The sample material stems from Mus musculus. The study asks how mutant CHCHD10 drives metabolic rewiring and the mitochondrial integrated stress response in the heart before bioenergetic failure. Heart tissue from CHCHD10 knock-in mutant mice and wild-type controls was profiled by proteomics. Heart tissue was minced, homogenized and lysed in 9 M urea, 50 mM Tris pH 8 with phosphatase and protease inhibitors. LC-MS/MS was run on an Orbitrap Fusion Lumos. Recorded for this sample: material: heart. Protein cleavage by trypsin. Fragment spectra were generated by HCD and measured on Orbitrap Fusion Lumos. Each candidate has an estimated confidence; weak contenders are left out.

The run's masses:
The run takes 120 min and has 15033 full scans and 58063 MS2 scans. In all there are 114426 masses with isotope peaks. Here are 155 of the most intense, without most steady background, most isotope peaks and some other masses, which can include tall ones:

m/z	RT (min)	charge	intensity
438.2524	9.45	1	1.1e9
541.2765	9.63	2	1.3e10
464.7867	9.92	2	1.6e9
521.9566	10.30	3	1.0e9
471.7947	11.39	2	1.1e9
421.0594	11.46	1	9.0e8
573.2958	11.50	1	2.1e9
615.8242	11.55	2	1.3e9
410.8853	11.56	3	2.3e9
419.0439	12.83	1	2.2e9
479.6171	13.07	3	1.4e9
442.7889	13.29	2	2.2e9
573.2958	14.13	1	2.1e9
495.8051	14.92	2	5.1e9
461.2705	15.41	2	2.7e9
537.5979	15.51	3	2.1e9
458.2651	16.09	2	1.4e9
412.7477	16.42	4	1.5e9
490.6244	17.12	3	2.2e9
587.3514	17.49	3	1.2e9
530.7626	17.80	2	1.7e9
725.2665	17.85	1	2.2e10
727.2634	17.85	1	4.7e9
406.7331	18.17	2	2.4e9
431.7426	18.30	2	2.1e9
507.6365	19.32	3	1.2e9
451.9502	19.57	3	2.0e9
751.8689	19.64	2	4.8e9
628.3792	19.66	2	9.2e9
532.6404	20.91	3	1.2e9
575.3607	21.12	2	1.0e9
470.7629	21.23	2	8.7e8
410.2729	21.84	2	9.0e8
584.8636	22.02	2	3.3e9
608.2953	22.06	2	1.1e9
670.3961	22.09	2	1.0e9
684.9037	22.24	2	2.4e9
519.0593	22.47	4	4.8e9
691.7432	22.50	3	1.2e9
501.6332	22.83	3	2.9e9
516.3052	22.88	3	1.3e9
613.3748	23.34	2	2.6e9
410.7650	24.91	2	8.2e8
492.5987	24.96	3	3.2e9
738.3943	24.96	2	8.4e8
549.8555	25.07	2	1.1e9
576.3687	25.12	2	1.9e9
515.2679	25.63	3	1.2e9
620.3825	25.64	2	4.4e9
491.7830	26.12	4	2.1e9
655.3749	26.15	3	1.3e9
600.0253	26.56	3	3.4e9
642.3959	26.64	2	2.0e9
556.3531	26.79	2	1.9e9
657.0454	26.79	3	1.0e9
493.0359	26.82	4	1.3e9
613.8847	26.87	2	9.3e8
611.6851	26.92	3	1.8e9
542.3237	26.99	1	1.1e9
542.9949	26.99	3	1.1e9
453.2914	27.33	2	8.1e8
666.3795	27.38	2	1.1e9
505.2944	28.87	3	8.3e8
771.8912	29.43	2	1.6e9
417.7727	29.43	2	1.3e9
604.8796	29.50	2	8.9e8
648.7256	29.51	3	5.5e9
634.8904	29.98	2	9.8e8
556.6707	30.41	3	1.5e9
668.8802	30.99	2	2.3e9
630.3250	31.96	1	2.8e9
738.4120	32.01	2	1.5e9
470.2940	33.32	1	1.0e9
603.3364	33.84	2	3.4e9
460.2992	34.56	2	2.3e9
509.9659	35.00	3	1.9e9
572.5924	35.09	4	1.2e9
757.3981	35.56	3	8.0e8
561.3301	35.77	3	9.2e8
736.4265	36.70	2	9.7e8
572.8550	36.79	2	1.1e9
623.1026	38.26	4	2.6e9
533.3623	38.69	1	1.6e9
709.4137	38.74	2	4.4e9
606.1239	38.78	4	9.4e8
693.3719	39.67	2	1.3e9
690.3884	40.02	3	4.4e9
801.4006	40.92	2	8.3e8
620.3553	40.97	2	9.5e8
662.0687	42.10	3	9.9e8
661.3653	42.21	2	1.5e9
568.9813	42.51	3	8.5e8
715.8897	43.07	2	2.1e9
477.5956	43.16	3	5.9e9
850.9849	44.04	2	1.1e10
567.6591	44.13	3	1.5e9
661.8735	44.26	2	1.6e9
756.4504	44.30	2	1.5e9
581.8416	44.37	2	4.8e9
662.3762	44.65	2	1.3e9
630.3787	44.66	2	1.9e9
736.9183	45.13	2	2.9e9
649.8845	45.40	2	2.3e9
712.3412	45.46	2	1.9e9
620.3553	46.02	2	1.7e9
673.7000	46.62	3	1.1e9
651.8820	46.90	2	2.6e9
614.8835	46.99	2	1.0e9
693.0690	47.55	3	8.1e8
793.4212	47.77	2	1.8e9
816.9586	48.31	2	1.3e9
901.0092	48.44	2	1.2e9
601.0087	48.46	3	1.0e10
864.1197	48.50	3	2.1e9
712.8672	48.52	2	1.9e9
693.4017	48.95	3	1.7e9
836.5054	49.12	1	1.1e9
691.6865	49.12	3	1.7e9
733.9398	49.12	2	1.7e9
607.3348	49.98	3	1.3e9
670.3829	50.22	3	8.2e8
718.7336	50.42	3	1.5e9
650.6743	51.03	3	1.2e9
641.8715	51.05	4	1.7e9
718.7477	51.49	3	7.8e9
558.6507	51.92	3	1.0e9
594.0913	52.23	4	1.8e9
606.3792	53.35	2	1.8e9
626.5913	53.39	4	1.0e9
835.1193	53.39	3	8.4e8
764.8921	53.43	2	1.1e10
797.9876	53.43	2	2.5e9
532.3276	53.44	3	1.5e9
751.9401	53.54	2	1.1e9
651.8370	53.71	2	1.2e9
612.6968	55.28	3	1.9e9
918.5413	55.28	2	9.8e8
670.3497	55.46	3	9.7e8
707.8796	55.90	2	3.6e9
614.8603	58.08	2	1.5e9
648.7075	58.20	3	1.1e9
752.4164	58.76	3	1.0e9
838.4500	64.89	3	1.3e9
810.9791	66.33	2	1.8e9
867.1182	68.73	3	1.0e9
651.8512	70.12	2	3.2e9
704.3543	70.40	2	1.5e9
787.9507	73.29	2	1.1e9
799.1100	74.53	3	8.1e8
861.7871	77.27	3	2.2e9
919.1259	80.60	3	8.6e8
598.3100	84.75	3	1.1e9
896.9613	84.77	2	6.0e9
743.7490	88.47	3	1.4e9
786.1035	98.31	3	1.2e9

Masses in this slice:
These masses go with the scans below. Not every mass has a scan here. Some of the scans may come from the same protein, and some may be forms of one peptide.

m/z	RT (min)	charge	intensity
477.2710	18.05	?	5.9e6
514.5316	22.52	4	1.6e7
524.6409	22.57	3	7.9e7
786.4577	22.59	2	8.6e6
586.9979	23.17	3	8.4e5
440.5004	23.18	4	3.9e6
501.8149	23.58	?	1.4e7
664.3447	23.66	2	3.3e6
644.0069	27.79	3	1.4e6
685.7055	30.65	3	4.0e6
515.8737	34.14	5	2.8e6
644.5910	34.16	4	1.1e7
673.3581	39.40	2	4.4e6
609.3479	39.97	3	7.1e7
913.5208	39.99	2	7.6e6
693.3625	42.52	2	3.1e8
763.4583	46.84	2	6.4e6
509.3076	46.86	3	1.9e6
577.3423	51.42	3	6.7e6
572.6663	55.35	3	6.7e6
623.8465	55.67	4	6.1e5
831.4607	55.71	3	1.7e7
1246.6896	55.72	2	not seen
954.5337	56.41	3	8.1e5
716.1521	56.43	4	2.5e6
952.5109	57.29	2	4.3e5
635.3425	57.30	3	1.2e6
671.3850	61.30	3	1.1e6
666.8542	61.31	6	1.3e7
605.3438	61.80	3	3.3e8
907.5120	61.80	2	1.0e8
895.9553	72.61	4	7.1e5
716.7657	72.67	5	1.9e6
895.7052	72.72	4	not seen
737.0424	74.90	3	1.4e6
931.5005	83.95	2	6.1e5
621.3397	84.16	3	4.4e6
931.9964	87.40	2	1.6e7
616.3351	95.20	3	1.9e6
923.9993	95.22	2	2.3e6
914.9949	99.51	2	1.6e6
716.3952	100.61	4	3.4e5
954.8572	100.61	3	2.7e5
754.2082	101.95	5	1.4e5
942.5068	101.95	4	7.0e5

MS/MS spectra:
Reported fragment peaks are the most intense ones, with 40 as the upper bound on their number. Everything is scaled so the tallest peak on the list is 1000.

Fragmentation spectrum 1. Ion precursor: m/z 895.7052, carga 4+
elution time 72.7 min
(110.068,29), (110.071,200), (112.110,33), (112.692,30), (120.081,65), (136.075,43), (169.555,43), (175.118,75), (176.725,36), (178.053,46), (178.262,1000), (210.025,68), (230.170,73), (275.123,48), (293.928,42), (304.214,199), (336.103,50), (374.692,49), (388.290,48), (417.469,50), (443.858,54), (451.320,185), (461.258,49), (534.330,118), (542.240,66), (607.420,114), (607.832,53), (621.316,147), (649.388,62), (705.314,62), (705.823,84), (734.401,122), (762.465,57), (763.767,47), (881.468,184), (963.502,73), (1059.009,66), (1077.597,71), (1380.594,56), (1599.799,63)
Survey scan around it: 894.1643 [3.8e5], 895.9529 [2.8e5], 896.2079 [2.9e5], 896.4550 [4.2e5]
Proposed peptide: [TMTpro]-SNDLFPVHHLDNNEFC[Carbamidomethyl]PGDFVVDK[TMTpro]R (highly likely, 90%)
Explained peaks: 175.118 y1, 607.420 y2, 304.214 y2(2+), 534.330 y6(2+), 621.316 b3, 734.401 b4, 881.468 b5, 1077.597 b7, 607.832 b8(2+), 110.071 immonium H, 120.081 immonium F

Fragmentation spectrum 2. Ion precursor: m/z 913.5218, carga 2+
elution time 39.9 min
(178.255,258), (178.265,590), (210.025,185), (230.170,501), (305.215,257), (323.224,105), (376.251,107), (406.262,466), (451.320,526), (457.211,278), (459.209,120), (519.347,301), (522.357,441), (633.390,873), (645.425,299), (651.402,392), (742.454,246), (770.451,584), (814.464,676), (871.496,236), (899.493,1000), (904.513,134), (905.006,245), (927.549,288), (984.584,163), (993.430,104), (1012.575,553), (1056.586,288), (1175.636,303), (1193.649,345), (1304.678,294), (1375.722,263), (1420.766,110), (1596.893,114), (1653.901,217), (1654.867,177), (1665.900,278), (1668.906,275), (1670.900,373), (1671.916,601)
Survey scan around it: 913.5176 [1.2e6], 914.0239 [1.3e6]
Proposed peptide: [TMTpro]-TLNHEIYEAK[TMTpro] (almost certain, 99%)
Explained peaks: 451.320 y1, 522.357 y2, 651.402 y3, 814.464 y4, 927.549 y5, 1056.586 y6, 1193.649 y7, 1420.766 y9, 406.262 b1, 519.347 b2, 633.390 b3, 770.451 b4, 899.493 b5, 1012.575 b6, 1175.636 b7, 1304.678 b8, 1375.722 b9, 742.454 a4, 871.496 a5, 984.584 a6, 904.513 precursor-H2O(2+), 905.006 precursor-NH3(2+), 305.215 intact tag

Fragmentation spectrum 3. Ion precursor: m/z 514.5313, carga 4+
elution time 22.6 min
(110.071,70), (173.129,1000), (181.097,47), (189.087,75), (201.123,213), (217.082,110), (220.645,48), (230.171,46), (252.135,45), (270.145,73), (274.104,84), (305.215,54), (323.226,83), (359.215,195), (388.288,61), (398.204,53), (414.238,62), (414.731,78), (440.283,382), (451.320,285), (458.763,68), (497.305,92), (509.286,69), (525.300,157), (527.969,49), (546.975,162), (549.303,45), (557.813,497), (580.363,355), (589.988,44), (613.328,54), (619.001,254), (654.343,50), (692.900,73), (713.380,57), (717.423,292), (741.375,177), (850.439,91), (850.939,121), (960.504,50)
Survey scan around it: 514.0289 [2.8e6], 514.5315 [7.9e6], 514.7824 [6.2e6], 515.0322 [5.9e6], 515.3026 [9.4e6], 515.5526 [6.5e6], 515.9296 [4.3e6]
Proposed peptide: [TMTpro]-SLSEGYPTAQHEK[TMTpro] (almost certain, 99%)
Explained peaks: 451.320 y1, 580.363 y2, 717.423 y3, 359.215 y3(2+), 458.763 y5(2+), 509.286 y6(2+), 557.813 y7(2+), 414.238 y4-H2O(2+), 414.731 y4-NH3(2+), 549.303 y7-NH3(2+), 252.135 PTA-H2O internal, 270.145 PTA internal, 274.104 SEG internal, 398.204 PTAQ internal, 110.071 immonium H, 305.215 intact tag

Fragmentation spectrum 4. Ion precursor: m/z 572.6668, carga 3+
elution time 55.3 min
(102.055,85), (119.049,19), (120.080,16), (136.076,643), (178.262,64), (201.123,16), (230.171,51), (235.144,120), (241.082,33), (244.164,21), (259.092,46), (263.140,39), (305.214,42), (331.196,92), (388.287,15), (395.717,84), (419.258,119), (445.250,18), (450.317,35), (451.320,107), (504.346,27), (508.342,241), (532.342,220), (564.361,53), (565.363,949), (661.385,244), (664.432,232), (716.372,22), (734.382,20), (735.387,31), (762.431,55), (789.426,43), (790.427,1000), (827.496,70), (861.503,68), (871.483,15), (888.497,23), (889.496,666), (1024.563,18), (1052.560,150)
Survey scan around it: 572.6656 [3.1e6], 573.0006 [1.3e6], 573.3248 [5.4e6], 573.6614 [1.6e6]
Proposed peptide: [TMTpro]-NIEEVYVGGK[TMTpro] (almost certain, 99%)
Explained peaks: 451.320 y1, 508.342 y2, 565.363 y3, 664.432 y4, 827.496 y5, 419.258 b1, 532.342 b2, 661.385 b3, 790.427 b4, 889.496 b5, 1052.560 b6, 871.483 b5-H2O, 504.346 a2, 762.431 a4, 861.503 a5, 1024.563 a6, 235.144 VY-CO internal, 241.082 EE-H2O internal, 259.092 EE internal, 263.140 VY internal, 102.055 immonium E, 136.076 immonium Y, 305.214 intact tag

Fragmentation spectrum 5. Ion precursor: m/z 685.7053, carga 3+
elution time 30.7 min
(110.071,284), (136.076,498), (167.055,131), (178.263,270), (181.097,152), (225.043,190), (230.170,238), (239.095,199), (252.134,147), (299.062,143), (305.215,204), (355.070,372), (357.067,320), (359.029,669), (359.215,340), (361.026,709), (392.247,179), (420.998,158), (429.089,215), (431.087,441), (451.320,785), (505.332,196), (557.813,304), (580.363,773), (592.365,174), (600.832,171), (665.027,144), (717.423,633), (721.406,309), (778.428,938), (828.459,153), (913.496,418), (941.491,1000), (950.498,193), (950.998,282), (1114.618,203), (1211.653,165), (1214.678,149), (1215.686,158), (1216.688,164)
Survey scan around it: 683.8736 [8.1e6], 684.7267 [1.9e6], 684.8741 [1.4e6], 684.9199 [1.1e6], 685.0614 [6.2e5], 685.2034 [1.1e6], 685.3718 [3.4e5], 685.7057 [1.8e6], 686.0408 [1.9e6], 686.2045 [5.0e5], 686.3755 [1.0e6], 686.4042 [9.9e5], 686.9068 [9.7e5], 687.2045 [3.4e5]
The same neutral mass as scan 3, at another charge, but 8 min later. The peaks in common include that scan's y1, y2, y3, y3(2+) and y7(2+).
Proposed peptide: [TMTpro]-SLSEGYPTAQHEK[TMTpro] (almost certain, 99%)
Explained peaks: 451.320 y1, 580.363 y2, 717.423 y3, 359.215 y3(2+), 1114.618 y7, 557.813 y7(2+), 392.247 b1, 505.332 b2, 592.365 b3, 721.406 b4, 778.428 b5, 941.491 b6, 828.459 y4-NH3, 913.496 a6, 110.071 immonium H, 136.076 immonium Y, 305.215 intact tag

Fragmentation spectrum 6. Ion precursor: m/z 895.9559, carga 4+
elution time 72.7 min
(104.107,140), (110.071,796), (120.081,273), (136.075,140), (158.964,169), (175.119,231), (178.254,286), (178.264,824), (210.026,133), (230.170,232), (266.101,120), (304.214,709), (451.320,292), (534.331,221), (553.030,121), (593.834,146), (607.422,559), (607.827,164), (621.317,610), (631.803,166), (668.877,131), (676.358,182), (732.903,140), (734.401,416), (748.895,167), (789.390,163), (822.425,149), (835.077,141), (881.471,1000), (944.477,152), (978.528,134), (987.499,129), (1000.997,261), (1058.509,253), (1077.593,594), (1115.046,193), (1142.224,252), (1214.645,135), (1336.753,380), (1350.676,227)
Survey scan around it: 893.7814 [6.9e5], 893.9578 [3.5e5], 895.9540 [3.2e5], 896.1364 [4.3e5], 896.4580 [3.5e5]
Proposed peptide: [TMTpro]-SNDLFPVHHLDNNEFC[Carbamidomethyl]PGDFVVDK[TMTpro]R at M+1 (almost certain, 99%)
Explained peaks: 175.119 y1, 607.422 y2, 304.214 y2(2+), 534.331 y6(2+), 1336.753 y9, 668.877 y9(2+), 748.895 y10(2+), 822.425 y11(2+), 1000.997 y14(2+), 1058.509 y15(2+), 1115.046 y16(2+), 789.390 y17(3+), 835.077 y18(3+), 621.317 b3, 734.401 b4, 881.471 b5, 978.528 b6, 1077.593 b7, 1214.645 b8, 607.827 b8(2+), 676.358 b9(2+), 732.903 b10(2+), 110.071 immonium H, 120.081 immonium F

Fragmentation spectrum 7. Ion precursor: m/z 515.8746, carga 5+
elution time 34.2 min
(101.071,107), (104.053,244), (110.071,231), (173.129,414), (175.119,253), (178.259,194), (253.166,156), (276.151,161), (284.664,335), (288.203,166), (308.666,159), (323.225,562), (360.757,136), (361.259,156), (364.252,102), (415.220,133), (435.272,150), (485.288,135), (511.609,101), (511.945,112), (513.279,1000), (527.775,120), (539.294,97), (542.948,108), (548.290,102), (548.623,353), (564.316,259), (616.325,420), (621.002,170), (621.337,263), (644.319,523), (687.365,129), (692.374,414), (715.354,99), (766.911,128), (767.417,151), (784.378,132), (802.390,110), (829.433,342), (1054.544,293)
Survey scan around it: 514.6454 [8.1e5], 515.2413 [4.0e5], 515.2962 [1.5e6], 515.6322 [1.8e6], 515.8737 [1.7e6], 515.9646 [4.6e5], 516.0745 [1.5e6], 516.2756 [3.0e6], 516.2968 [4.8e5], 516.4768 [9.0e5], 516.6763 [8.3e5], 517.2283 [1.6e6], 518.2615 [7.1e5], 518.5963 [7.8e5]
Proposed peptide: [TMTpro]-IRENMASLQSSPQHQELFR (highly likely, 90%)
Explained peaks: 175.119 y1, 435.272 y3, 564.316 y4, 692.374 y5, 829.433 y6, 415.220 y6(2+), 1054.544 y8, 527.775 y8(2+), 101.071 immonium Q, 104.053 immonium M, 110.071 immonium H

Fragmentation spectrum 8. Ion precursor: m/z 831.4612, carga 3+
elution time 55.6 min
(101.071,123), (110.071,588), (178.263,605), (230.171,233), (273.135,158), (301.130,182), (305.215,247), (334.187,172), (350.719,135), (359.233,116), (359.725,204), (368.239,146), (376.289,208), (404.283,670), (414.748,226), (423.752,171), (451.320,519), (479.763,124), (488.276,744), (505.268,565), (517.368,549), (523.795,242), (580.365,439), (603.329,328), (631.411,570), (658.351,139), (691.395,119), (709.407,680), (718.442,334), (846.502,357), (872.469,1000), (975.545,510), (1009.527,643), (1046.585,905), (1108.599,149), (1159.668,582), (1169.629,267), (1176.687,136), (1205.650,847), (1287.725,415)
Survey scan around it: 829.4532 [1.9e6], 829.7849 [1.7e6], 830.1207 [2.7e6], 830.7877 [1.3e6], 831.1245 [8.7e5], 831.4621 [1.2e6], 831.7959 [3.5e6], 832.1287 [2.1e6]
Proposed peptide: [TMTpro]-VLNSQEALQPVHYEEK[TMTpro] (almost certain, 99%)
Explained peaks: 451.320 y1, 580.365 y2, 709.407 y3, 872.469 y4, 1009.527 y5, 505.268 y5(2+), 1108.599 y6, 1205.650 y7, 603.329 y7(2+), 404.283 b1, 517.368 b2, 631.411 b3, 718.442 b4, 846.502 b5, 975.545 b6, 1046.585 b7, 1159.668 b8, 1287.725 b9, 691.395 y3-H2O, 658.351 y8-H2O(2+), 376.289 a1, 273.135 HY-CO internal, 301.130 HY internal, 334.187 PVH internal, 101.071 immonium Q, 110.071 immonium H, 305.215 intact tag

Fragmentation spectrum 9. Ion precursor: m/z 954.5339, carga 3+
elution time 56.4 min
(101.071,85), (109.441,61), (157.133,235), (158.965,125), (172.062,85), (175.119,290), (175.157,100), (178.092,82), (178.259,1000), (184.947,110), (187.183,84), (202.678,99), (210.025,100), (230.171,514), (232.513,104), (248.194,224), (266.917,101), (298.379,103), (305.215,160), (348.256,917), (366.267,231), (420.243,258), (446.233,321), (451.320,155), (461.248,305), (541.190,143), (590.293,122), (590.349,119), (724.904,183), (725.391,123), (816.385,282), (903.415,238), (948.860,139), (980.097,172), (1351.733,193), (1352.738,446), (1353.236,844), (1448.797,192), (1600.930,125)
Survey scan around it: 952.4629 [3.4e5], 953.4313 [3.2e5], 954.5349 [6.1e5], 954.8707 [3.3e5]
Proposed peptide: [TMTpro]-DVAK[TMTpro]EFDK[TMTpro]LSPEESQAR (almost certain, 99%)
Explained peaks: 175.119 y1, 461.248 y4, 590.293 y5, 816.385 y7, 903.415 y8, 1448.797 y10, 724.904 y10(2+), 420.243 b1, 590.349 b3, 980.097 b9(2+), 948.860 precursor-NH3(3+), 101.071 immonium Q, 305.215 intact tag

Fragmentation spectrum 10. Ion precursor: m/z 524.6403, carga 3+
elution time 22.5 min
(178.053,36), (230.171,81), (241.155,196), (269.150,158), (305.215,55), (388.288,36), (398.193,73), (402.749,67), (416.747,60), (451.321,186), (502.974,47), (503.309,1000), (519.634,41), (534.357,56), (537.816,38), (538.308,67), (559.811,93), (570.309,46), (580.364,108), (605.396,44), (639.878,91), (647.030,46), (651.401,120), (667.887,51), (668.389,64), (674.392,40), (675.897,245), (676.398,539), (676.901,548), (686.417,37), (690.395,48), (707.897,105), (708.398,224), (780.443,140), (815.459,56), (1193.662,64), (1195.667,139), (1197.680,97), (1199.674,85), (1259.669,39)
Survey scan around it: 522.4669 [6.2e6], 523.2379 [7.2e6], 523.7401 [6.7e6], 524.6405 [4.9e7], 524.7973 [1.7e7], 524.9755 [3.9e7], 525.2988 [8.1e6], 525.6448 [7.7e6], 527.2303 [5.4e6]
Proposed peptide: [TMTpro]-LREEAAM[Oxidation]K[TMTpro] (highly likely, 90%)
Explained peaks: 451.321 y1, 416.747 b4(2+), 534.357 y2-CH4SO, 605.396 y3-CH4SO, 686.417 b3-NH3, 815.459 b4-NH3, 503.309 precursor-CH4SO(3+), 305.215 intact tag

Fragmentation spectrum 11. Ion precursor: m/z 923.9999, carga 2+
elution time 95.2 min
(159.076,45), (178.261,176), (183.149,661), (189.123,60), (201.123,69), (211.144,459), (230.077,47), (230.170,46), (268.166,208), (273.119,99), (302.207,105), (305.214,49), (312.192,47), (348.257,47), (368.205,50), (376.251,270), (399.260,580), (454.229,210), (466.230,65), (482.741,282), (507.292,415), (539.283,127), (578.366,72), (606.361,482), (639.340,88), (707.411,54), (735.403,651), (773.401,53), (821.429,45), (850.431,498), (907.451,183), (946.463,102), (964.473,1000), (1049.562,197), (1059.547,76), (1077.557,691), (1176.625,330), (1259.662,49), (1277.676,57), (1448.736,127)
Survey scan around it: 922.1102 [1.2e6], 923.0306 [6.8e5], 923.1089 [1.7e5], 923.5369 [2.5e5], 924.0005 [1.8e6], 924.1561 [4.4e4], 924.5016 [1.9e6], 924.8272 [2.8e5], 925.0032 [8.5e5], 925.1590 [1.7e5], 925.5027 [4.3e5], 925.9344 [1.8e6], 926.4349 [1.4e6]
Proposed peptide: [TMTpro]-AMVEN[Deamidated]GGLVTGNPLGI (almost certain, 99%)
Explained peaks: 189.123 y2, 302.207 y3, 399.260 y4, 376.251 b1, 507.292 b2, 606.361 b3, 735.403 b4, 850.431 b5, 907.451 b6, 964.473 b7, 1077.557 b8, 1176.625 b9, 1277.676 b10, 1448.736 b12, 946.463 b7-H2O, 1059.547 b8-H2O, 1259.662 b10-H2O, 348.257 a1, 578.366 a3, 707.411 a4, 1049.562 a8, 159.076 TG internal, 183.149 PL-CO internal, 201.123 VT internal, 211.144 PL internal, 230.077 N[Deamidated]GG internal, 268.166 PLG internal, 273.119 TGN internal, 305.214 intact tag

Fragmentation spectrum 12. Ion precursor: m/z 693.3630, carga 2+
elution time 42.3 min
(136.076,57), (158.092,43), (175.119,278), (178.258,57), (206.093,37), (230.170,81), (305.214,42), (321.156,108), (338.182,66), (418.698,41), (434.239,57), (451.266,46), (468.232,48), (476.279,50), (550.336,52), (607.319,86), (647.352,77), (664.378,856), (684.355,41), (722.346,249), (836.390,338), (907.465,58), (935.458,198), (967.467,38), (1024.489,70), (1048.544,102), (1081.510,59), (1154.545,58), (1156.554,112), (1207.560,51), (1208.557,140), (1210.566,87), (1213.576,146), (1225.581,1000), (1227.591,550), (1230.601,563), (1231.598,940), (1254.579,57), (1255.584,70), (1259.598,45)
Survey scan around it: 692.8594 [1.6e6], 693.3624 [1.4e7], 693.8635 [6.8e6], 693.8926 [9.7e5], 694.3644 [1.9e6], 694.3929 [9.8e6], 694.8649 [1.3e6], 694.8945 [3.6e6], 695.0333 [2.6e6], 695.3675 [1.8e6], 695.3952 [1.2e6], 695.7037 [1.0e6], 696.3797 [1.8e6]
Proposed peptide: [TMTpro]-GGGMDNVLYR (almost certain, 99%)
Explained peaks: 175.119 y1, 338.182 y2, 451.266 y3, 550.336 y4, 664.378 y5, 967.467 y8, 1024.489 y9, 476.279 b3, 607.319 b4, 722.346 b5, 836.390 b6, 935.458 b7, 1048.544 b8, 158.092 y1-NH3, 321.156 y2-NH3, 434.239 y3-NH3, 647.352 y5-NH3, 907.465 a7, 684.355 precursor-H2O(2+), 136.076 immonium Y, 305.214 intact tag

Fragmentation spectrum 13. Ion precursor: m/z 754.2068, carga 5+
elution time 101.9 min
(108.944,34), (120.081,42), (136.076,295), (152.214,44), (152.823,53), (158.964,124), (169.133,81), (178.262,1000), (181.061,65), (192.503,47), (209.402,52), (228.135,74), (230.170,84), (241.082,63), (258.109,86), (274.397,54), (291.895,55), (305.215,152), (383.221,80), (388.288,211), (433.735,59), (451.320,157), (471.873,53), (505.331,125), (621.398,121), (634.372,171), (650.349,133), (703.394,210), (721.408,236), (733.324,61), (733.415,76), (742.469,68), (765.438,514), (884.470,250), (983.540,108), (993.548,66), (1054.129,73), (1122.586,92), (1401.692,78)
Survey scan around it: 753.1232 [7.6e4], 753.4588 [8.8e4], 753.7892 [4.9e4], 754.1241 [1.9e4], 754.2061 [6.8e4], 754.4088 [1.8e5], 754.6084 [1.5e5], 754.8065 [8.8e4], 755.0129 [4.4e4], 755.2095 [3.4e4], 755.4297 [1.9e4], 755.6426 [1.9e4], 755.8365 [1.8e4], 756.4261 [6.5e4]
Proposed peptide: [TMTpro]-TVESYVQEVVGQDK[TMTpro]PVFMEEVPLAHTAR (highly likely, 90%)
Explained peaks: 765.438 y7, 383.221 y7(2+), 993.548 y9, 1122.586 y10, 505.331 b2, 634.372 b3, 721.408 b4, 884.470 b5, 983.540 b6, 703.394 b4-H2O, 228.135 VQ internal, 258.109 QE internal, 733.324 PVFMEE internal, 733.415 GQDK[TMTpro] internal, 120.081 immonium F, 136.076 immonium Y, 305.215 intact tag

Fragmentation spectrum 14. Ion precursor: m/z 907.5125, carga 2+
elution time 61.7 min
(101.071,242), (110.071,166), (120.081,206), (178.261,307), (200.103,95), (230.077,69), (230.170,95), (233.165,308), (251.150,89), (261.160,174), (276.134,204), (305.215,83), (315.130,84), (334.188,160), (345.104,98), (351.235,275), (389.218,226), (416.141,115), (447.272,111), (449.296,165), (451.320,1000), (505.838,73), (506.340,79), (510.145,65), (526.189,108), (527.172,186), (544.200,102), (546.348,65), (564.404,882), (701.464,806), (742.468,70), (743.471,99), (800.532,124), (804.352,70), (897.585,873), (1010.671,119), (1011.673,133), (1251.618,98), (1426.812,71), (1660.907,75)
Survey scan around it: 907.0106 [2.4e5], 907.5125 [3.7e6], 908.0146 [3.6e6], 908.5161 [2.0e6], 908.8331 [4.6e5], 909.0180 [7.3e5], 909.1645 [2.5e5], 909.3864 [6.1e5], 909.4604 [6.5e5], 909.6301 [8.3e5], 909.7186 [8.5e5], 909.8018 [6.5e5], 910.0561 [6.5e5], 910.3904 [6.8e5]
Proposed peptide: LFQADNDLPVHLK[TMTpro] (almost certain, 99%)
Explained peaks: 451.320 y1, 564.404 y2, 701.464 y3, 800.532 y4, 897.585 y5, 1010.671 y6, 505.838 y6(2+), 261.160 b2, 389.218 b3, 804.352 b7, 233.165 a2, 200.103 QA internal, 230.077 DN internal, 251.150 HL internal, 276.134 FQ internal, 315.130 QAD internal, 334.188 PVH internal, 345.104 DND internal, 416.141 ADND internal, 447.272 LPVH internal, 101.071 immonium Q, 110.071 immonium H, 120.081 immonium F, 305.215 intact tag, 506.340 y6(2+) 13C, 1011.673 y6 13C

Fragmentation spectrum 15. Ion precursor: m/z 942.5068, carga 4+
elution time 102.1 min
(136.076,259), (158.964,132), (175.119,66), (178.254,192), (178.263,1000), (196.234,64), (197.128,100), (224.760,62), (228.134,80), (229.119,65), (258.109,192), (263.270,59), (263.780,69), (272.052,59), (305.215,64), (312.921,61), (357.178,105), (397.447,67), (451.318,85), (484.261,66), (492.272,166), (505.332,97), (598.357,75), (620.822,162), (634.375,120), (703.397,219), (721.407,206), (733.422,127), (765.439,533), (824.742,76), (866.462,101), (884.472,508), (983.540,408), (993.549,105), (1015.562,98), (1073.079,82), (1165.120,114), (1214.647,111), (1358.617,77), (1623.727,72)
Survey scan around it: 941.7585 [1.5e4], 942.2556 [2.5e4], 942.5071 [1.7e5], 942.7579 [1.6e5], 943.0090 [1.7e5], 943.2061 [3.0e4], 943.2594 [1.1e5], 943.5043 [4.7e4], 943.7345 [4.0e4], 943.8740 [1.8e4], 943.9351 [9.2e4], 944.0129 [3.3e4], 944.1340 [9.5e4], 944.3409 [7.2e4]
Same neutral mass as scan 13, in a different charge state and at about the same time. The peaks in common include that scan's b2, b3, b4, b5, b6, y7 and y9.
Proposed peptide: [TMTpro]-TVESYVQEVVGQDK[TMTpro]PVFMEEVPLAHTAR (highly likely, 90%)
Explained peaks: 175.119 y1, 484.261 y4, 765.439 y7, 993.549 y9, 1165.120 y18(2+), 1214.647 y19(2+), 505.332 b2, 634.375 b3, 721.407 b4, 884.472 b5, 983.540 b6, 703.397 b4-H2O, 866.462 b5-H2O, 197.128 PV internal, 228.134 VQ internal, 229.119 VE internal, 258.109 QE internal, 357.178 VQE internal, 733.422 GQDK[TMTpro] internal, 136.076 immonium Y, 305.215 intact tag

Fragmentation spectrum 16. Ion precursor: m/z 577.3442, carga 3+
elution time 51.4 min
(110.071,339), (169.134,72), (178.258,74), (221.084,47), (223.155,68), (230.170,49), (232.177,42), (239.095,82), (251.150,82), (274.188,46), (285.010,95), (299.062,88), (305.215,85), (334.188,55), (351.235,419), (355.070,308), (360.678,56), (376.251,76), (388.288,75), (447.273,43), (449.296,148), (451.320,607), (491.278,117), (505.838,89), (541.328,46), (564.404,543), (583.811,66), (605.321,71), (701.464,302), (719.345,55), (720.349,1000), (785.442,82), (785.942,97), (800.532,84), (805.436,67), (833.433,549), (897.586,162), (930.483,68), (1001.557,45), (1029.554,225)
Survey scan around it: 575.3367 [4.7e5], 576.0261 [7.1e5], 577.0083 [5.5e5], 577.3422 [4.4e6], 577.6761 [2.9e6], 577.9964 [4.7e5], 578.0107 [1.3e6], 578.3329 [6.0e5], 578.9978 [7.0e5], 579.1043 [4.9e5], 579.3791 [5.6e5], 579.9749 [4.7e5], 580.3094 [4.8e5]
Compared with scan 14, the neutral mass is about 84.00 Da lighter. Recurring here: that scan's y1, y2, y3, y4, y5 and y6(2+). Moved by the same mass: scan 14's b7 to 720.349 (b4 here).
Proposed peptide: [TMTpro]-ADNDLPVHLK[TMTpro] (almost certain, 99%)
Explained peaks: 451.320 y1, 564.404 y2, 701.464 y3, 351.235 y3(2+), 800.532 y4, 897.586 y5, 449.296 y5(2+), 505.838 y6(2+), 376.251 b1, 491.278 b2, 605.321 b3, 720.349 b4, 833.433 b5, 930.483 b6, 1029.554 b7, 583.811 b8(2+), 805.436 a5, 1001.557 a7, 223.155 HL-CO internal, 251.150 HL internal, 334.188 PVH internal, 447.273 LPVH internal, 110.071 immonium H, 305.215 intact tag

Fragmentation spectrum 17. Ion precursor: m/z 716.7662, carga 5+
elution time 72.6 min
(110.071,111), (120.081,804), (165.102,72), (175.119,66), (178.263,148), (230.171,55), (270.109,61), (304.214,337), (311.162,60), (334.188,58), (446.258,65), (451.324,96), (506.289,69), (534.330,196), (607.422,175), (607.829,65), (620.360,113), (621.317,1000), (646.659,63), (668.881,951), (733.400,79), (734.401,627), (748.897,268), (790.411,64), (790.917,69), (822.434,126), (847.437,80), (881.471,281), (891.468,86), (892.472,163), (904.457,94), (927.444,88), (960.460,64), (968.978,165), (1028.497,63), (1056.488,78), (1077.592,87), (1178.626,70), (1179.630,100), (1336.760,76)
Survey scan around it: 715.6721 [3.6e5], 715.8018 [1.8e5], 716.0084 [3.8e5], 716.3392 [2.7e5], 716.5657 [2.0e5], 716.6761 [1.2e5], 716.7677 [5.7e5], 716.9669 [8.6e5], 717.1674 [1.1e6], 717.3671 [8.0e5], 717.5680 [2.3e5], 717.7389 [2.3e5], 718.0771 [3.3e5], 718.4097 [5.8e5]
Same neutral mass as scan 1, in a different charge state and at about the same time. The peaks in common include scan 1's b4, b5, b7, b8(2+), y1, y2, y2(2+) and y6(2+).
Proposed peptide: [TMTpro]-SNDLFPVHHLDNNEFC[Carbamidomethyl]PGDFVVDK[TMTpro]R (almost certain, 99%)
Explained peaks: 175.119 y1, 607.422 y2, 304.214 y2(2+), 534.330 y6(2+), 620.360 y8(2+), 1336.760 y9, 668.881 y9(2+), 446.258 y9(3+), 748.897 y10(2+), 822.434 y11(2+), 506.289 b2, 621.317 b3, 734.401 b4, 881.471 b5, 1077.592 b7, 607.829 b8(2+), 790.411 b11(2+), 847.437 b12(2+), 904.457 b13(2+), 968.978 b14(2+), 960.460 b14-NH3(2+), 270.109 PGD internal, 334.188 PVH internal, 110.071 immonium H, 120.081 immonium F, 790.917 b11(2+) 13C

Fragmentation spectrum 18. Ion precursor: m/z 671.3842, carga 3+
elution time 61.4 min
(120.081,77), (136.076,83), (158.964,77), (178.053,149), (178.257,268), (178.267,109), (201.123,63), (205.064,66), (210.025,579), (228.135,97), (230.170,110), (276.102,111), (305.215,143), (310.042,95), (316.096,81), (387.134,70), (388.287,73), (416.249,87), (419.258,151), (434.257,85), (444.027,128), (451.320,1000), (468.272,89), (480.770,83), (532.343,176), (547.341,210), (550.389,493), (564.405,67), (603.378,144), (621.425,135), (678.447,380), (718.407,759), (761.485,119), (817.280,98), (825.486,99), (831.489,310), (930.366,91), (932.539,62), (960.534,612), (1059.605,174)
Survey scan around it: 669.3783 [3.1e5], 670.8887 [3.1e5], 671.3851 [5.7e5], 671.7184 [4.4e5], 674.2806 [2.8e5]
Proposed peptide: [TMTpro]-NLADLEVQM[Oxidation]GAVK[TMTpro] (almost certain, 99%)
Explained peaks: 451.320 y1, 550.389 y2, 621.425 y3, 678.447 y4, 825.486 y5, 419.258 b1, 532.343 b2, 603.378 b3, 718.407 b4, 831.489 b5, 960.534 b6, 1059.605 b7, 761.485 y5-CH4SO, 932.539 a6, 205.064 M[Oxidation]G internal, 228.135 VQ internal, 276.102 QM[Oxidation] internal, 305.215 intact tag

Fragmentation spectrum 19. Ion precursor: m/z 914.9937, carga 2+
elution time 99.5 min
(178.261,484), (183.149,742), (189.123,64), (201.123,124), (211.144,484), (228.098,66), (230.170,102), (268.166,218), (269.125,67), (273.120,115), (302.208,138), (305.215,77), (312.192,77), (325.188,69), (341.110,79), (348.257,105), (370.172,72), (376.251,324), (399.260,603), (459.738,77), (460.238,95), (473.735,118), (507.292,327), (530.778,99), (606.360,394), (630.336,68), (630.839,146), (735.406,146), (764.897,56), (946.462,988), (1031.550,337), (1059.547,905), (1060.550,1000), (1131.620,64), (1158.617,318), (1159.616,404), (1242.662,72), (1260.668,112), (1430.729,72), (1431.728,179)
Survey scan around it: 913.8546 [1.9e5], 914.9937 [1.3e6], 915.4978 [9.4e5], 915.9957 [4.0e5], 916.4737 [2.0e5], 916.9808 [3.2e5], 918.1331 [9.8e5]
Compared with scan 11, the neutral mass is about 18.01 Da lighter. Recurring here: that scan's b1, b2, b3, b4, y2, y3 and y4. Moved by the same mass: that scan's b7 to 946.462, b8 to 1059.547, b9 to 1158.617, b12 to 1430.729.
Proposed peptide: [TMTpro]-AMVEN[Ammonia-loss]GGLVTGNPLGI (more likely than not, 70%)
Explained peaks: 189.123 y2, 302.208 y3, 399.260 y4, 376.251 b1, 507.292 b2, 606.360 b3, 735.406 b4, 946.462 b7, 1059.547 b8, 1158.617 b9, 1430.729 b12, 348.257 a1, 1031.550 a8, 183.149 PL-CO internal, 201.123 VT internal, 211.144 PL internal, 268.166 PLG internal, 269.125 GNP internal, 273.120 TGN internal, 325.188 NPL internal, 341.110 EN[Ammonia-loss]GG internal, 370.172 TGNP internal, 305.215 intact tag, 1060.550 b8 13C, 1159.616 b9 13C

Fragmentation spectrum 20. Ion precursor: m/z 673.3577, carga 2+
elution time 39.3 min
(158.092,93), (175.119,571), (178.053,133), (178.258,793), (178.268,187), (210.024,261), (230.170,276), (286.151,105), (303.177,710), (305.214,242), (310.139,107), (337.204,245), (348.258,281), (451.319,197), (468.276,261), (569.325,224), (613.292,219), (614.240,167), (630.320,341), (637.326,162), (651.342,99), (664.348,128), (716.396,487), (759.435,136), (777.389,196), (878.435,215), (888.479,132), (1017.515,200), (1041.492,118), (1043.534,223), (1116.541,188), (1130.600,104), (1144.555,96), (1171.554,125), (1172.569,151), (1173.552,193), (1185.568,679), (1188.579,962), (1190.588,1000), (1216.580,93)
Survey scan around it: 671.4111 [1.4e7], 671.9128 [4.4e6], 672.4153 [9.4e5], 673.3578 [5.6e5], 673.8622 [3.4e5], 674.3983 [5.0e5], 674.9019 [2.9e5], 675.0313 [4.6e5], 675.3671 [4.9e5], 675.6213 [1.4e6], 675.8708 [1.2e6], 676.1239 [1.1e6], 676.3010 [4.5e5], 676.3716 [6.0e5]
Proposed peptide: [TMTpro]-YTFPTEQR (almost certain, 99%)
Explained peaks: 175.119 y1, 303.177 y2, 630.320 y5, 777.389 y6, 878.435 y7, 468.276 b1, 569.325 b2, 716.396 b3, 1043.534 b6, 158.092 y1-NH3, 286.151 y2-NH3, 613.292 y5-NH3, 664.348 precursor-H2O(2+), 305.214 intact tag

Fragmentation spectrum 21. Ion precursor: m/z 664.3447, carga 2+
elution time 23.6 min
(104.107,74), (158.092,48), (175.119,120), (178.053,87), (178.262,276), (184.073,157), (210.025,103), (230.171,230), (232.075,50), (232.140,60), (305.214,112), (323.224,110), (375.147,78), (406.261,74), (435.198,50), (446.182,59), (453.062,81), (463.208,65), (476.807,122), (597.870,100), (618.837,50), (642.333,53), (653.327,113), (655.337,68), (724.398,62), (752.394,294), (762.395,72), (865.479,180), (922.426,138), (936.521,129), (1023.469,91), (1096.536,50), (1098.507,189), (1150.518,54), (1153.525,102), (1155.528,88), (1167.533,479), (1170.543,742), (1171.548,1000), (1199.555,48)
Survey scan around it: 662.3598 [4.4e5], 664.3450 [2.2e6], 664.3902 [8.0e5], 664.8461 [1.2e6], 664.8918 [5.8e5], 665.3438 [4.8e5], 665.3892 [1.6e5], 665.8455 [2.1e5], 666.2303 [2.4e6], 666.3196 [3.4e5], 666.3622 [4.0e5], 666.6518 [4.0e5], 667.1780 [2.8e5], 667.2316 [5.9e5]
Proposed peptide: [TMTpro]-TC[Carbamidomethyl]SVIAC[Carbamidomethyl]GR (almost certain, 99%)
Explained peaks: 175.119 y1, 232.140 y2, 463.208 y4, 762.395 y7, 922.426 y8, 406.261 b1, 653.327 b3, 752.394 b4, 865.479 b5, 936.521 b6, 1096.536 b7, 158.092 y1-NH3, 375.147 y3-NH3, 446.182 y4-NH3, 724.398 a4, 655.337 precursor-H2O(2+), 305.214 intact tag

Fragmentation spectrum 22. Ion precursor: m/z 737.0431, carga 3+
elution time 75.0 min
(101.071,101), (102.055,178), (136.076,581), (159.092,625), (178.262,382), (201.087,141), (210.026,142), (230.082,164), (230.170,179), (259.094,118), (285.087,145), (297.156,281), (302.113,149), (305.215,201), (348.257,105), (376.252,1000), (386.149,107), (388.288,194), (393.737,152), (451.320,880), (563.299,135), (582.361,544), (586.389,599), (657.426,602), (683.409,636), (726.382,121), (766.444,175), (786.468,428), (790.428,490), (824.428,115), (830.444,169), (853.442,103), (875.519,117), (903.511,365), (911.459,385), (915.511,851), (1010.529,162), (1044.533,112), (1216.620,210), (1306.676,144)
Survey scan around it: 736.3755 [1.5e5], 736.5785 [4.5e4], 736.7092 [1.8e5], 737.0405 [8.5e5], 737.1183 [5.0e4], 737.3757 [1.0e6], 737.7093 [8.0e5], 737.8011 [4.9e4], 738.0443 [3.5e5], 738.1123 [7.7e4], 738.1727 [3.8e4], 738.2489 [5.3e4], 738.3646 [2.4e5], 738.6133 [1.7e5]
Proposed peptide: [TMTpro]-APLAEEWDYM[Oxidation]TMK[TMTpro] (almost certain, 99%)
Explained peaks: 451.320 y1, 582.361 y2, 683.409 y3, 830.444 y4, 376.252 b1, 586.389 b3, 657.426 b4, 786.468 b5, 915.511 b6, 1216.620 b8, 766.444 y4-CH4SO, 1044.533 y6-CH4SO, 348.257 a1, 201.087 AE internal, 259.094 EE internal, 302.113 WD internal, 102.055 immonium E, 136.076 immonium Y, 159.092 immonium W, 305.215 intact tag

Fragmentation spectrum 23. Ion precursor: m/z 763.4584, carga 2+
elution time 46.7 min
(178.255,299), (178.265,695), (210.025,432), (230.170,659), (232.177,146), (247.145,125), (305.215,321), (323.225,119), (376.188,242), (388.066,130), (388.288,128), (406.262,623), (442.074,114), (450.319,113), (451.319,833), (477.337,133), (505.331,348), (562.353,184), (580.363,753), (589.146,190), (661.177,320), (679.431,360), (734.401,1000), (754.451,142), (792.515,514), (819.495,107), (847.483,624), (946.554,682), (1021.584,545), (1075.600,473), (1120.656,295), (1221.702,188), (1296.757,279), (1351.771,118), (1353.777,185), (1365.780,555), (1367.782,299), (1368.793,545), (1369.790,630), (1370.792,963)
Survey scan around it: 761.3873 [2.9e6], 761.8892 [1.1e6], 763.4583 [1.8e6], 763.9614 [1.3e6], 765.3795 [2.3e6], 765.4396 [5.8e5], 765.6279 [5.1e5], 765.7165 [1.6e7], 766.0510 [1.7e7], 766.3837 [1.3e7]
Proposed peptide: [TMTpro]-TVGGDLVEK[TMTpro] (almost certain, 99%)
Explained peaks: 451.319 y1, 580.363 y2, 679.431 y3, 792.515 y4, 1021.584 y7, 1120.656 y8, 406.262 b1, 505.331 b2, 562.353 b3, 734.401 b5, 847.483 b6, 946.554 b7, 1075.600 b8, 477.337 a2, 819.495 a6, 754.451 precursor-H2O(2+), 305.215 intact tag

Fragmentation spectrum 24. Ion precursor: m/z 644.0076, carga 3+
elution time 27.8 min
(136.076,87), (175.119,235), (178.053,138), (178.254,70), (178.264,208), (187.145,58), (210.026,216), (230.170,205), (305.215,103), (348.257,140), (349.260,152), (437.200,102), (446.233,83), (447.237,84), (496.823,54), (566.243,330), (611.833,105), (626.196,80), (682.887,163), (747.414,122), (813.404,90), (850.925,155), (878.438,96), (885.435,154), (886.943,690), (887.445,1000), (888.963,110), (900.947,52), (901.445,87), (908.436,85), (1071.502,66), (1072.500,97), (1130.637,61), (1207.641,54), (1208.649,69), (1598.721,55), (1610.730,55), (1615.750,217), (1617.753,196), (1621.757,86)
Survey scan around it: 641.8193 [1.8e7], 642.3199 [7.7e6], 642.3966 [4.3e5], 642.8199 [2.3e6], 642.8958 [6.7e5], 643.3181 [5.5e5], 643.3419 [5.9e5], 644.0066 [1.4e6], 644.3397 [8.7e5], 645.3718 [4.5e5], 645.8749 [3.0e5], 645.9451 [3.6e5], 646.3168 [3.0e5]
Proposed peptide: [TMTpro]-PASK[TMTpro]QEDEMMR (more likely than not, 75%)
Explained peaks: 175.119 y1, 437.200 y3, 566.243 y4, 496.823 b4(2+), 682.887 b7(2+), 747.414 b8(2+), 305.215 intact tag

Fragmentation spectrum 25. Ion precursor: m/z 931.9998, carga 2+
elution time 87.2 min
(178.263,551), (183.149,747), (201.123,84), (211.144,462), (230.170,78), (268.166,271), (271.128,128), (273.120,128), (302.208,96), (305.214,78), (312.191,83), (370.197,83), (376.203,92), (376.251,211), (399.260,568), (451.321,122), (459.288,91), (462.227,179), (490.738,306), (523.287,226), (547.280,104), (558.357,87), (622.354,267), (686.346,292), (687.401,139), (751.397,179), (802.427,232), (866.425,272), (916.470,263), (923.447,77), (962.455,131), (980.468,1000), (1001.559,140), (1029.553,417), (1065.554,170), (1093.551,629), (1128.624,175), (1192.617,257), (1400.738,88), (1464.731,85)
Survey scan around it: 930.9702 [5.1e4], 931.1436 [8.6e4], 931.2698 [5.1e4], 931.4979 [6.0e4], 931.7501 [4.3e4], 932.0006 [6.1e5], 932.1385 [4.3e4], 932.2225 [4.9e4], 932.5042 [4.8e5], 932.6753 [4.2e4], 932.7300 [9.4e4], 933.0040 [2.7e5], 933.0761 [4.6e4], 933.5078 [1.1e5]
Relative to scan 11, this peptide measures about 16.00 Da heavier. Recurring here: that scan's b1, y3 and y4. Shifted by that mass: scan 11's b2 to 523.287, b3 to 622.354, b4 to 751.397, b5 to 866.425, b6 to 923.447.
Proposed peptide: [TMTpro]-AM[Oxidation]VEN[Deamidated]GGLVTGNPLGI (almost certain, 99%)
Explained peaks: 302.208 y3, 399.260 y4, 376.251 b1, 523.287 b2, 622.354 b3, 751.397 b4, 866.425 b5, 923.447 b6, 980.468 b7, 1093.551 b8, 1192.617 b9, 1464.731 b12, 459.288 b2-CH4SO, 558.357 b3-CH4SO, 687.401 b4-CH4SO, 802.427 b5-CH4SO, 916.470 b7-CH4SO, 962.455 b7-H2O, 1029.553 b8-CH4SO, 1128.624 b9-CH4SO, 1400.738 b12-CH4SO, 1065.554 a8, 183.149 PL-CO internal, 201.123 VT internal, 211.144 PL internal, 268.166 PLG internal, 273.120 TGN internal, 305.214 intact tag

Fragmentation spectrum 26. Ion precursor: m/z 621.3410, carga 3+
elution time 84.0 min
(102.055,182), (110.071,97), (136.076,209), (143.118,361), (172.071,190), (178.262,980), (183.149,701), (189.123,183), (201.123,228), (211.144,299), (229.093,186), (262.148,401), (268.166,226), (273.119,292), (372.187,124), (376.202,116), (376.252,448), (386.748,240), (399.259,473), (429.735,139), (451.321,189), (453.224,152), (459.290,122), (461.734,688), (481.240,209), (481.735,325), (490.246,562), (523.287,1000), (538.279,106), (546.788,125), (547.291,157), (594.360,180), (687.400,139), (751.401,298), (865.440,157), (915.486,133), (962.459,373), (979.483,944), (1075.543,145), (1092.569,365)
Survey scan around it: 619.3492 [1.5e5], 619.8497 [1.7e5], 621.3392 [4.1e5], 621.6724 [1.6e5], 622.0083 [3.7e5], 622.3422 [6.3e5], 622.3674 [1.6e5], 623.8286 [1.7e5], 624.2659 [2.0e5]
Against scan 25, the neutral mass is about 0.98 Da lighter. Shared peaks include that scan's b1, b2, b4 and y4. Shifted by that mass: that scan's b5 to 865.440, b7 to 979.483, b8 to 1092.569.
Proposed peptide: [TMTpro]-AM[Oxidation]VENGGLVTGNPLGI (almost certain, 99%)
Explained peaks: 189.123 y2, 399.259 y4, 376.252 b1, 523.287 b2, 751.401 b4, 865.440 b5, 979.483 b7, 1092.569 b8, 459.290 b2-CH4SO, 687.400 b4-CH4SO, 915.486 b7-CH4SO, 962.459 b7-NH3, 1075.543 b8-NH3, 594.360 a3, 229.093 NGG internal, 268.166 PLG internal, 273.119 TGN internal, 372.187 VTGN internal, 102.055 immonium E

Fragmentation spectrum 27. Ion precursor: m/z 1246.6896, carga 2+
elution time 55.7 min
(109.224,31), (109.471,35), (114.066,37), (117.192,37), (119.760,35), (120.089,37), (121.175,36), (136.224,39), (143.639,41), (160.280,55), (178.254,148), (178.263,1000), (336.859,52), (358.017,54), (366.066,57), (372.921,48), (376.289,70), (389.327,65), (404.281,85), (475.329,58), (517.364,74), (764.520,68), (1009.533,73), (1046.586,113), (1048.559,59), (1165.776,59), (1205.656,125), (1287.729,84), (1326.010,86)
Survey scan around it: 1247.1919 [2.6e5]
The same neutral mass as scan 8, at another charge and at about the same time. Shared peaks include scan 8's b1, b2, b7, b9, y5 and y7.
Proposed peptide: [TMTpro]-VLNSQEALQPVHYEEK[TMTpro] (highly likely, 90%)
Explained peaks: 1009.533 y5, 1205.656 y7, 404.281 b1, 517.364 b2, 1046.586 b7, 1287.729 b9, 376.289 a1

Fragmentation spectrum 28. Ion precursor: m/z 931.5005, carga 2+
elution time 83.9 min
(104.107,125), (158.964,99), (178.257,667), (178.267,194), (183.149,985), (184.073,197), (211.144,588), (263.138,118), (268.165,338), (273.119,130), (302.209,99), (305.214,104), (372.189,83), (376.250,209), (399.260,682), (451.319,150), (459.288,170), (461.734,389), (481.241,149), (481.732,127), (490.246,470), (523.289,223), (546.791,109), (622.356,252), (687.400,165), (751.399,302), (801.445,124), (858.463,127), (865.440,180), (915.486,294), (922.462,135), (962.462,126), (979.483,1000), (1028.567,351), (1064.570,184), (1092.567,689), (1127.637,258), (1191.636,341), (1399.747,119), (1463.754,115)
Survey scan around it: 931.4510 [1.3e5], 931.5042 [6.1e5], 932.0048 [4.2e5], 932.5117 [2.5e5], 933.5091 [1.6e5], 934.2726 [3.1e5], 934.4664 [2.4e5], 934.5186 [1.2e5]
Same neutral mass as scan 26, in a different charge state and at about the same time. The peaks in common include scan 26's b1, b2, b4, b5, b7, b8 and y4.
Proposed peptide: [TMTpro]-AM[Oxidation]VENGGLVTGNPLGI (highly likely, 90%)
Explained peaks: 302.209 y3, 399.260 y4, 376.250 b1, 523.289 b2, 622.356 b3, 751.399 b4, 865.440 b5, 922.462 b6, 979.483 b7, 1092.567 b8, 1191.636 b9, 1463.754 b12, 459.288 b2-CH4SO, 687.400 b4-CH4SO, 801.445 b5-CH4SO, 858.463 b6-CH4SO, 915.486 b7-CH4SO, 962.462 b7-NH3, 1028.567 b8-CH4SO, 1127.637 b9-CH4SO, 1399.747 b12-CH4SO, 1064.570 a8, 268.165 PLG internal, 273.119 TGN internal, 372.189 VTGN internal, 305.214 intact tag

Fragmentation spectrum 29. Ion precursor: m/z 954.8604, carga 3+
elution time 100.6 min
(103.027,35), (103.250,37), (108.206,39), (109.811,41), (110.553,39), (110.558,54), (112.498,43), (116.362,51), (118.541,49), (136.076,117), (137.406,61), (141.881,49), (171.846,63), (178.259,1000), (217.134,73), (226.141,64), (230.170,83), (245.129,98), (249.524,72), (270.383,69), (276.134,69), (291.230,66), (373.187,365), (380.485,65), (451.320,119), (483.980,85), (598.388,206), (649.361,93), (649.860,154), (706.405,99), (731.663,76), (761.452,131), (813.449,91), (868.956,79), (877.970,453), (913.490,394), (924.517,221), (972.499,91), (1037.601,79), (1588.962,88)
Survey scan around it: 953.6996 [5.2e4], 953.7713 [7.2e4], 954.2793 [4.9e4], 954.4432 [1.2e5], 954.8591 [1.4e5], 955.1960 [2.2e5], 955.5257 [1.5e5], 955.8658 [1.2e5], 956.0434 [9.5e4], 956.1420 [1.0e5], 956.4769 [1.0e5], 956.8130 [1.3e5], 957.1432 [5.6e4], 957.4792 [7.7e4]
Proposed peptide: [TMTpro]-ETK[TMTpro]DTDIVDEAIYYFK[TMTpro] (almost certain, 99%)
Explained peaks: 451.320 y1, 598.388 y2, 761.452 y3, 924.517 y4, 1037.601 y5, 649.860 b6(2+), 706.405 b7(2+), 813.449 b9(2+), 877.970 b10(2+), 913.490 b11(2+), 136.076 immonium Y

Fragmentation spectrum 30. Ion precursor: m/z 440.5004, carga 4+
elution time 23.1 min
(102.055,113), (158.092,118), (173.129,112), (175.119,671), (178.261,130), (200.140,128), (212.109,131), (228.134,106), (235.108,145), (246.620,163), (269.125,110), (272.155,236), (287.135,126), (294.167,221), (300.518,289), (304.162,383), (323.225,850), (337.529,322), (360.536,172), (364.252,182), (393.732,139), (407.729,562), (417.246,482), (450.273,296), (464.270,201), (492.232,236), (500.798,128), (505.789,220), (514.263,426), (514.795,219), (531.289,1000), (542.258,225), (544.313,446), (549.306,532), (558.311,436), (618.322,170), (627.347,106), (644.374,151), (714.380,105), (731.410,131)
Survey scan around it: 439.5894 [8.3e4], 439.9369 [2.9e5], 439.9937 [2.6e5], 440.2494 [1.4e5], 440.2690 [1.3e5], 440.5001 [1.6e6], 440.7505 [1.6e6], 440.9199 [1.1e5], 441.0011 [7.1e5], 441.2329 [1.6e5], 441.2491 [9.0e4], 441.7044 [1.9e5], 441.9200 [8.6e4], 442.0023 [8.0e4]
Proposed peptide: [TMTpro]-RHESLTSLNLER (almost certain, 99%)
Explained peaks: 175.119 y1, 304.162 y2, 417.246 y3, 531.289 y4, 644.374 y5, 731.410 y6, 407.729 b4(2+), 272.155 b4(3+), 464.270 b5(2+), 514.795 b6(2+), 558.311 b7(2+), 158.092 y1-NH3, 287.135 y2-NH3, 514.263 y4-NH3, 627.347 y5-NH3, 714.380 y6-NH3, 505.789 b6-H2O(2+), 549.306 b7-H2O(2+), 200.140 LN-CO internal, 228.134 LN internal, 102.055 immonium E

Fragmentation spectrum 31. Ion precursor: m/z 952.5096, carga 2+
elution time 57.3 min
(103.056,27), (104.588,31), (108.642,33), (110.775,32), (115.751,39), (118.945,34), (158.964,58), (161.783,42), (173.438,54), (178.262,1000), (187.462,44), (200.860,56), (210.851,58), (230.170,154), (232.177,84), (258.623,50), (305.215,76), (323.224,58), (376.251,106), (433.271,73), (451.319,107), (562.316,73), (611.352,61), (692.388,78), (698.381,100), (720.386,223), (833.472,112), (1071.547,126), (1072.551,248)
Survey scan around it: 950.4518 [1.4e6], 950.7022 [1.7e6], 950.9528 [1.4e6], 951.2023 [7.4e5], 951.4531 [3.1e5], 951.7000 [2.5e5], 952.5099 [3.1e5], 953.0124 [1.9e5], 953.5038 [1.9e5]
Proposed peptide: [TMTpro]-AGEGTLPFESC[Carbamidomethyl]K[TMTpro] (almost certain, 99%)
Explained peaks: 451.319 y1, 611.352 y2, 698.381 y3, 1071.547 y6, 376.251 b1, 433.271 b2, 562.316 b3, 720.386 b5, 833.472 b6, 692.388 a5, 305.215 intact tag

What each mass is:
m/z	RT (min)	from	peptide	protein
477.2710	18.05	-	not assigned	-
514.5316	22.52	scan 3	[TMTpro]-SLSEGYPTAQHEK[TMTpro]	Acadvl
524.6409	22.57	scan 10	[TMTpro]-LREEAAM[Oxidation]K[TMTpro]	Fam162a
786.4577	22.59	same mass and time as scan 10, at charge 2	[TMTpro]-LREEAAM[Oxidation]K[TMTpro]	Fam162a
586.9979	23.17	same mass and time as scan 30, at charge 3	[TMTpro]-RHESLTSLNLER	Fam162a
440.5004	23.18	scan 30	[TMTpro]-RHESLTSLNLER	Fam162a
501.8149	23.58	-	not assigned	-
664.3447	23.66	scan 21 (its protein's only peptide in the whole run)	[TMTpro]-TC[Carbamidomethyl]SVIAC[Carbamidomethyl]GR	Mbl1 (rests on one peptide)
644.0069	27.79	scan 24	[TMTpro]-PASK[TMTpro]QEDEMMR (uncertain)	Arpc3, if the peptide is right
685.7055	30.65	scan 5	[TMTpro]-SLSEGYPTAQHEK[TMTpro]	Acadvl
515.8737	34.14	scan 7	[TMTpro]-IRENMASLQSSPQHQELFR	Acadvl
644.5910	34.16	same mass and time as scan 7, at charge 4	[TMTpro]-IRENMASLQSSPQHQELFR	Acadvl
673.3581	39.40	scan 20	[TMTpro]-YTFPTEQR	Gda
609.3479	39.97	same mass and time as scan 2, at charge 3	[TMTpro]-TLNHEIYEAK[TMTpro]	Maob
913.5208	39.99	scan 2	[TMTpro]-TLNHEIYEAK[TMTpro]	Maob
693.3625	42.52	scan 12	[TMTpro]-GGGMDNVLYR	Cox7a1
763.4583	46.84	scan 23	[TMTpro]-TVGGDLVEK[TMTpro]	Fars2
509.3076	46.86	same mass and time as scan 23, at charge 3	[TMTpro]-TVGGDLVEK[TMTpro]	Fars2
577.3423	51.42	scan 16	[TMTpro]-ADNDLPVHLK[TMTpro]	Cox7a1
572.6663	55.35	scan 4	[TMTpro]-NIEEVYVGGK[TMTpro]	Gda
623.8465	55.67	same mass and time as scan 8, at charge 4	[TMTpro]-VLNSQEALQPVHYEEK[TMTpro]	Maob
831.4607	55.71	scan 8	[TMTpro]-VLNSQEALQPVHYEEK[TMTpro]	Maob
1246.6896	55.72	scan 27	[TMTpro]-VLNSQEALQPVHYEEK[TMTpro]	Maob
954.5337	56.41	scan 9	[TMTpro]-DVAK[TMTpro]EFDK[TMTpro]LSPEESQAR	Rcn3
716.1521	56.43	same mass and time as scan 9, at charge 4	[TMTpro]-DVAK[TMTpro]EFDK[TMTpro]LSPEESQAR	Rcn3
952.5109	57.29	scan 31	[TMTpro]-AGEGTLPFESC[Carbamidomethyl]K[TMTpro]	Abcc9
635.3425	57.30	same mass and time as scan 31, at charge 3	[TMTpro]-AGEGTLPFESC[Carbamidomethyl]K[TMTpro]	Abcc9
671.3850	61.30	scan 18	[TMTpro]-NLADLEVQM[Oxidation]GAVK[TMTpro]	Abcc9
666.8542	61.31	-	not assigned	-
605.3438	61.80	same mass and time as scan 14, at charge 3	LFQADNDLPVHLK[TMTpro]	Cox7a1
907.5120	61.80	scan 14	LFQADNDLPVHLK[TMTpro]	Cox7a1
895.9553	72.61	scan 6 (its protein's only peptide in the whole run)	[TMTpro]-SNDLFPVHHLDNNEFC[Carbamidomethyl]PGDFVVDK[TMTpro]R at M+1	Ube2o (rests on one peptide)
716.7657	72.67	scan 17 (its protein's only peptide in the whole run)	[TMTpro]-SNDLFPVHHLDNNEFC[Carbamidomethyl]PGDFVVDK[TMTpro]R	Ube2o (rests on one peptide)
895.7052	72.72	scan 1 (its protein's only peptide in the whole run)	[TMTpro]-SNDLFPVHHLDNNEFC[Carbamidomethyl]PGDFVVDK[TMTpro]R	Ube2o (rests on one peptide)
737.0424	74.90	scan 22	[TMTpro]-APLAEEWDYM[Oxidation]TMK[TMTpro]	Maob
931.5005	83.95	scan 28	[TMTpro]-AM[Oxidation]VENGGLVTGNPLGI	Acadvl
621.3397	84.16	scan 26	[TMTpro]-AM[Oxidation]VENGGLVTGNPLGI	Acadvl
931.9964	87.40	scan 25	[TMTpro]-AM[Oxidation]VEN[Deamidated]GGLVTGNPLGI	Acadvl
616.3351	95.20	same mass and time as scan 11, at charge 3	[TMTpro]-AMVEN[Deamidated]GGLVTGNPLGI	Acadvl
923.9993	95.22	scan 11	[TMTpro]-AMVEN[Deamidated]GGLVTGNPLGI	Acadvl
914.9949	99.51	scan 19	[TMTpro]-AMVEN[Ammonia-loss]GGLVTGNPLGI (uncertain)	Acadvl, if the peptide is right
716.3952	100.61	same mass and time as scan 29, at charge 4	[TMTpro]-ETK[TMTpro]DTDIVDEAIYYFK[TMTpro]	Arpc3
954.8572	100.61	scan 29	[TMTpro]-ETK[TMTpro]DTDIVDEAIYYFK[TMTpro]	Arpc3
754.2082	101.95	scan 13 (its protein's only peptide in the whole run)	[TMTpro]-TVESYVQEVVGQDK[TMTpro]PVFMEEVPLAHTAR	Aars2 (rests on one peptide)
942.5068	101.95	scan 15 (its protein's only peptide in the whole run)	[TMTpro]-TVESYVQEVVGQDK[TMTpro]PVFMEEVPLAHTAR	Aars2 (rests on one peptide)

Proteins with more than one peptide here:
- Scans 2, 8, 22 and 27: 3 peptides of Amine oxidase [flavin-containing] B (Maob, Q8BW75). These scans cover residues 137-149, 249-258 and 371-386 of its 520 residues.
- Scans 3, 5, 7, 11, 25, 26 and 28: 3 peptides of Very long-chain specific acyl-CoA dehydrogenase, mitochondrial (Acadvl, P50544). These scans cover residues 589-601, 615-633 and 641-656 of its 656 residues. Scan 19 may belong here too.
- Scans 4 and 20: 2 peptides of Guanine deaminase (Gda, Q9R111). These scans cover residues 106-113 and 436-445 of its 454 residues.
- Scans 10 and 30: 2 peptides of Protein FAM162A (Fam162a, Q9D6U8). These scans cover residues 129-140 and 144-151 of its 155 residues.
- Scans 12, 14 and 16: 3 peptides of Cytochrome c oxidase subunit 7A1, mitochondrial (Cox7a1, P56392). These scans cover residues 32-54 of its 80 residues.
- Scans 18 and 31: 2 peptides of ATP-binding cassette sub-family C member 9 (Abcc9, P70170). These scans cover residues 619-630 and 1265-1277 of its 1546 residues.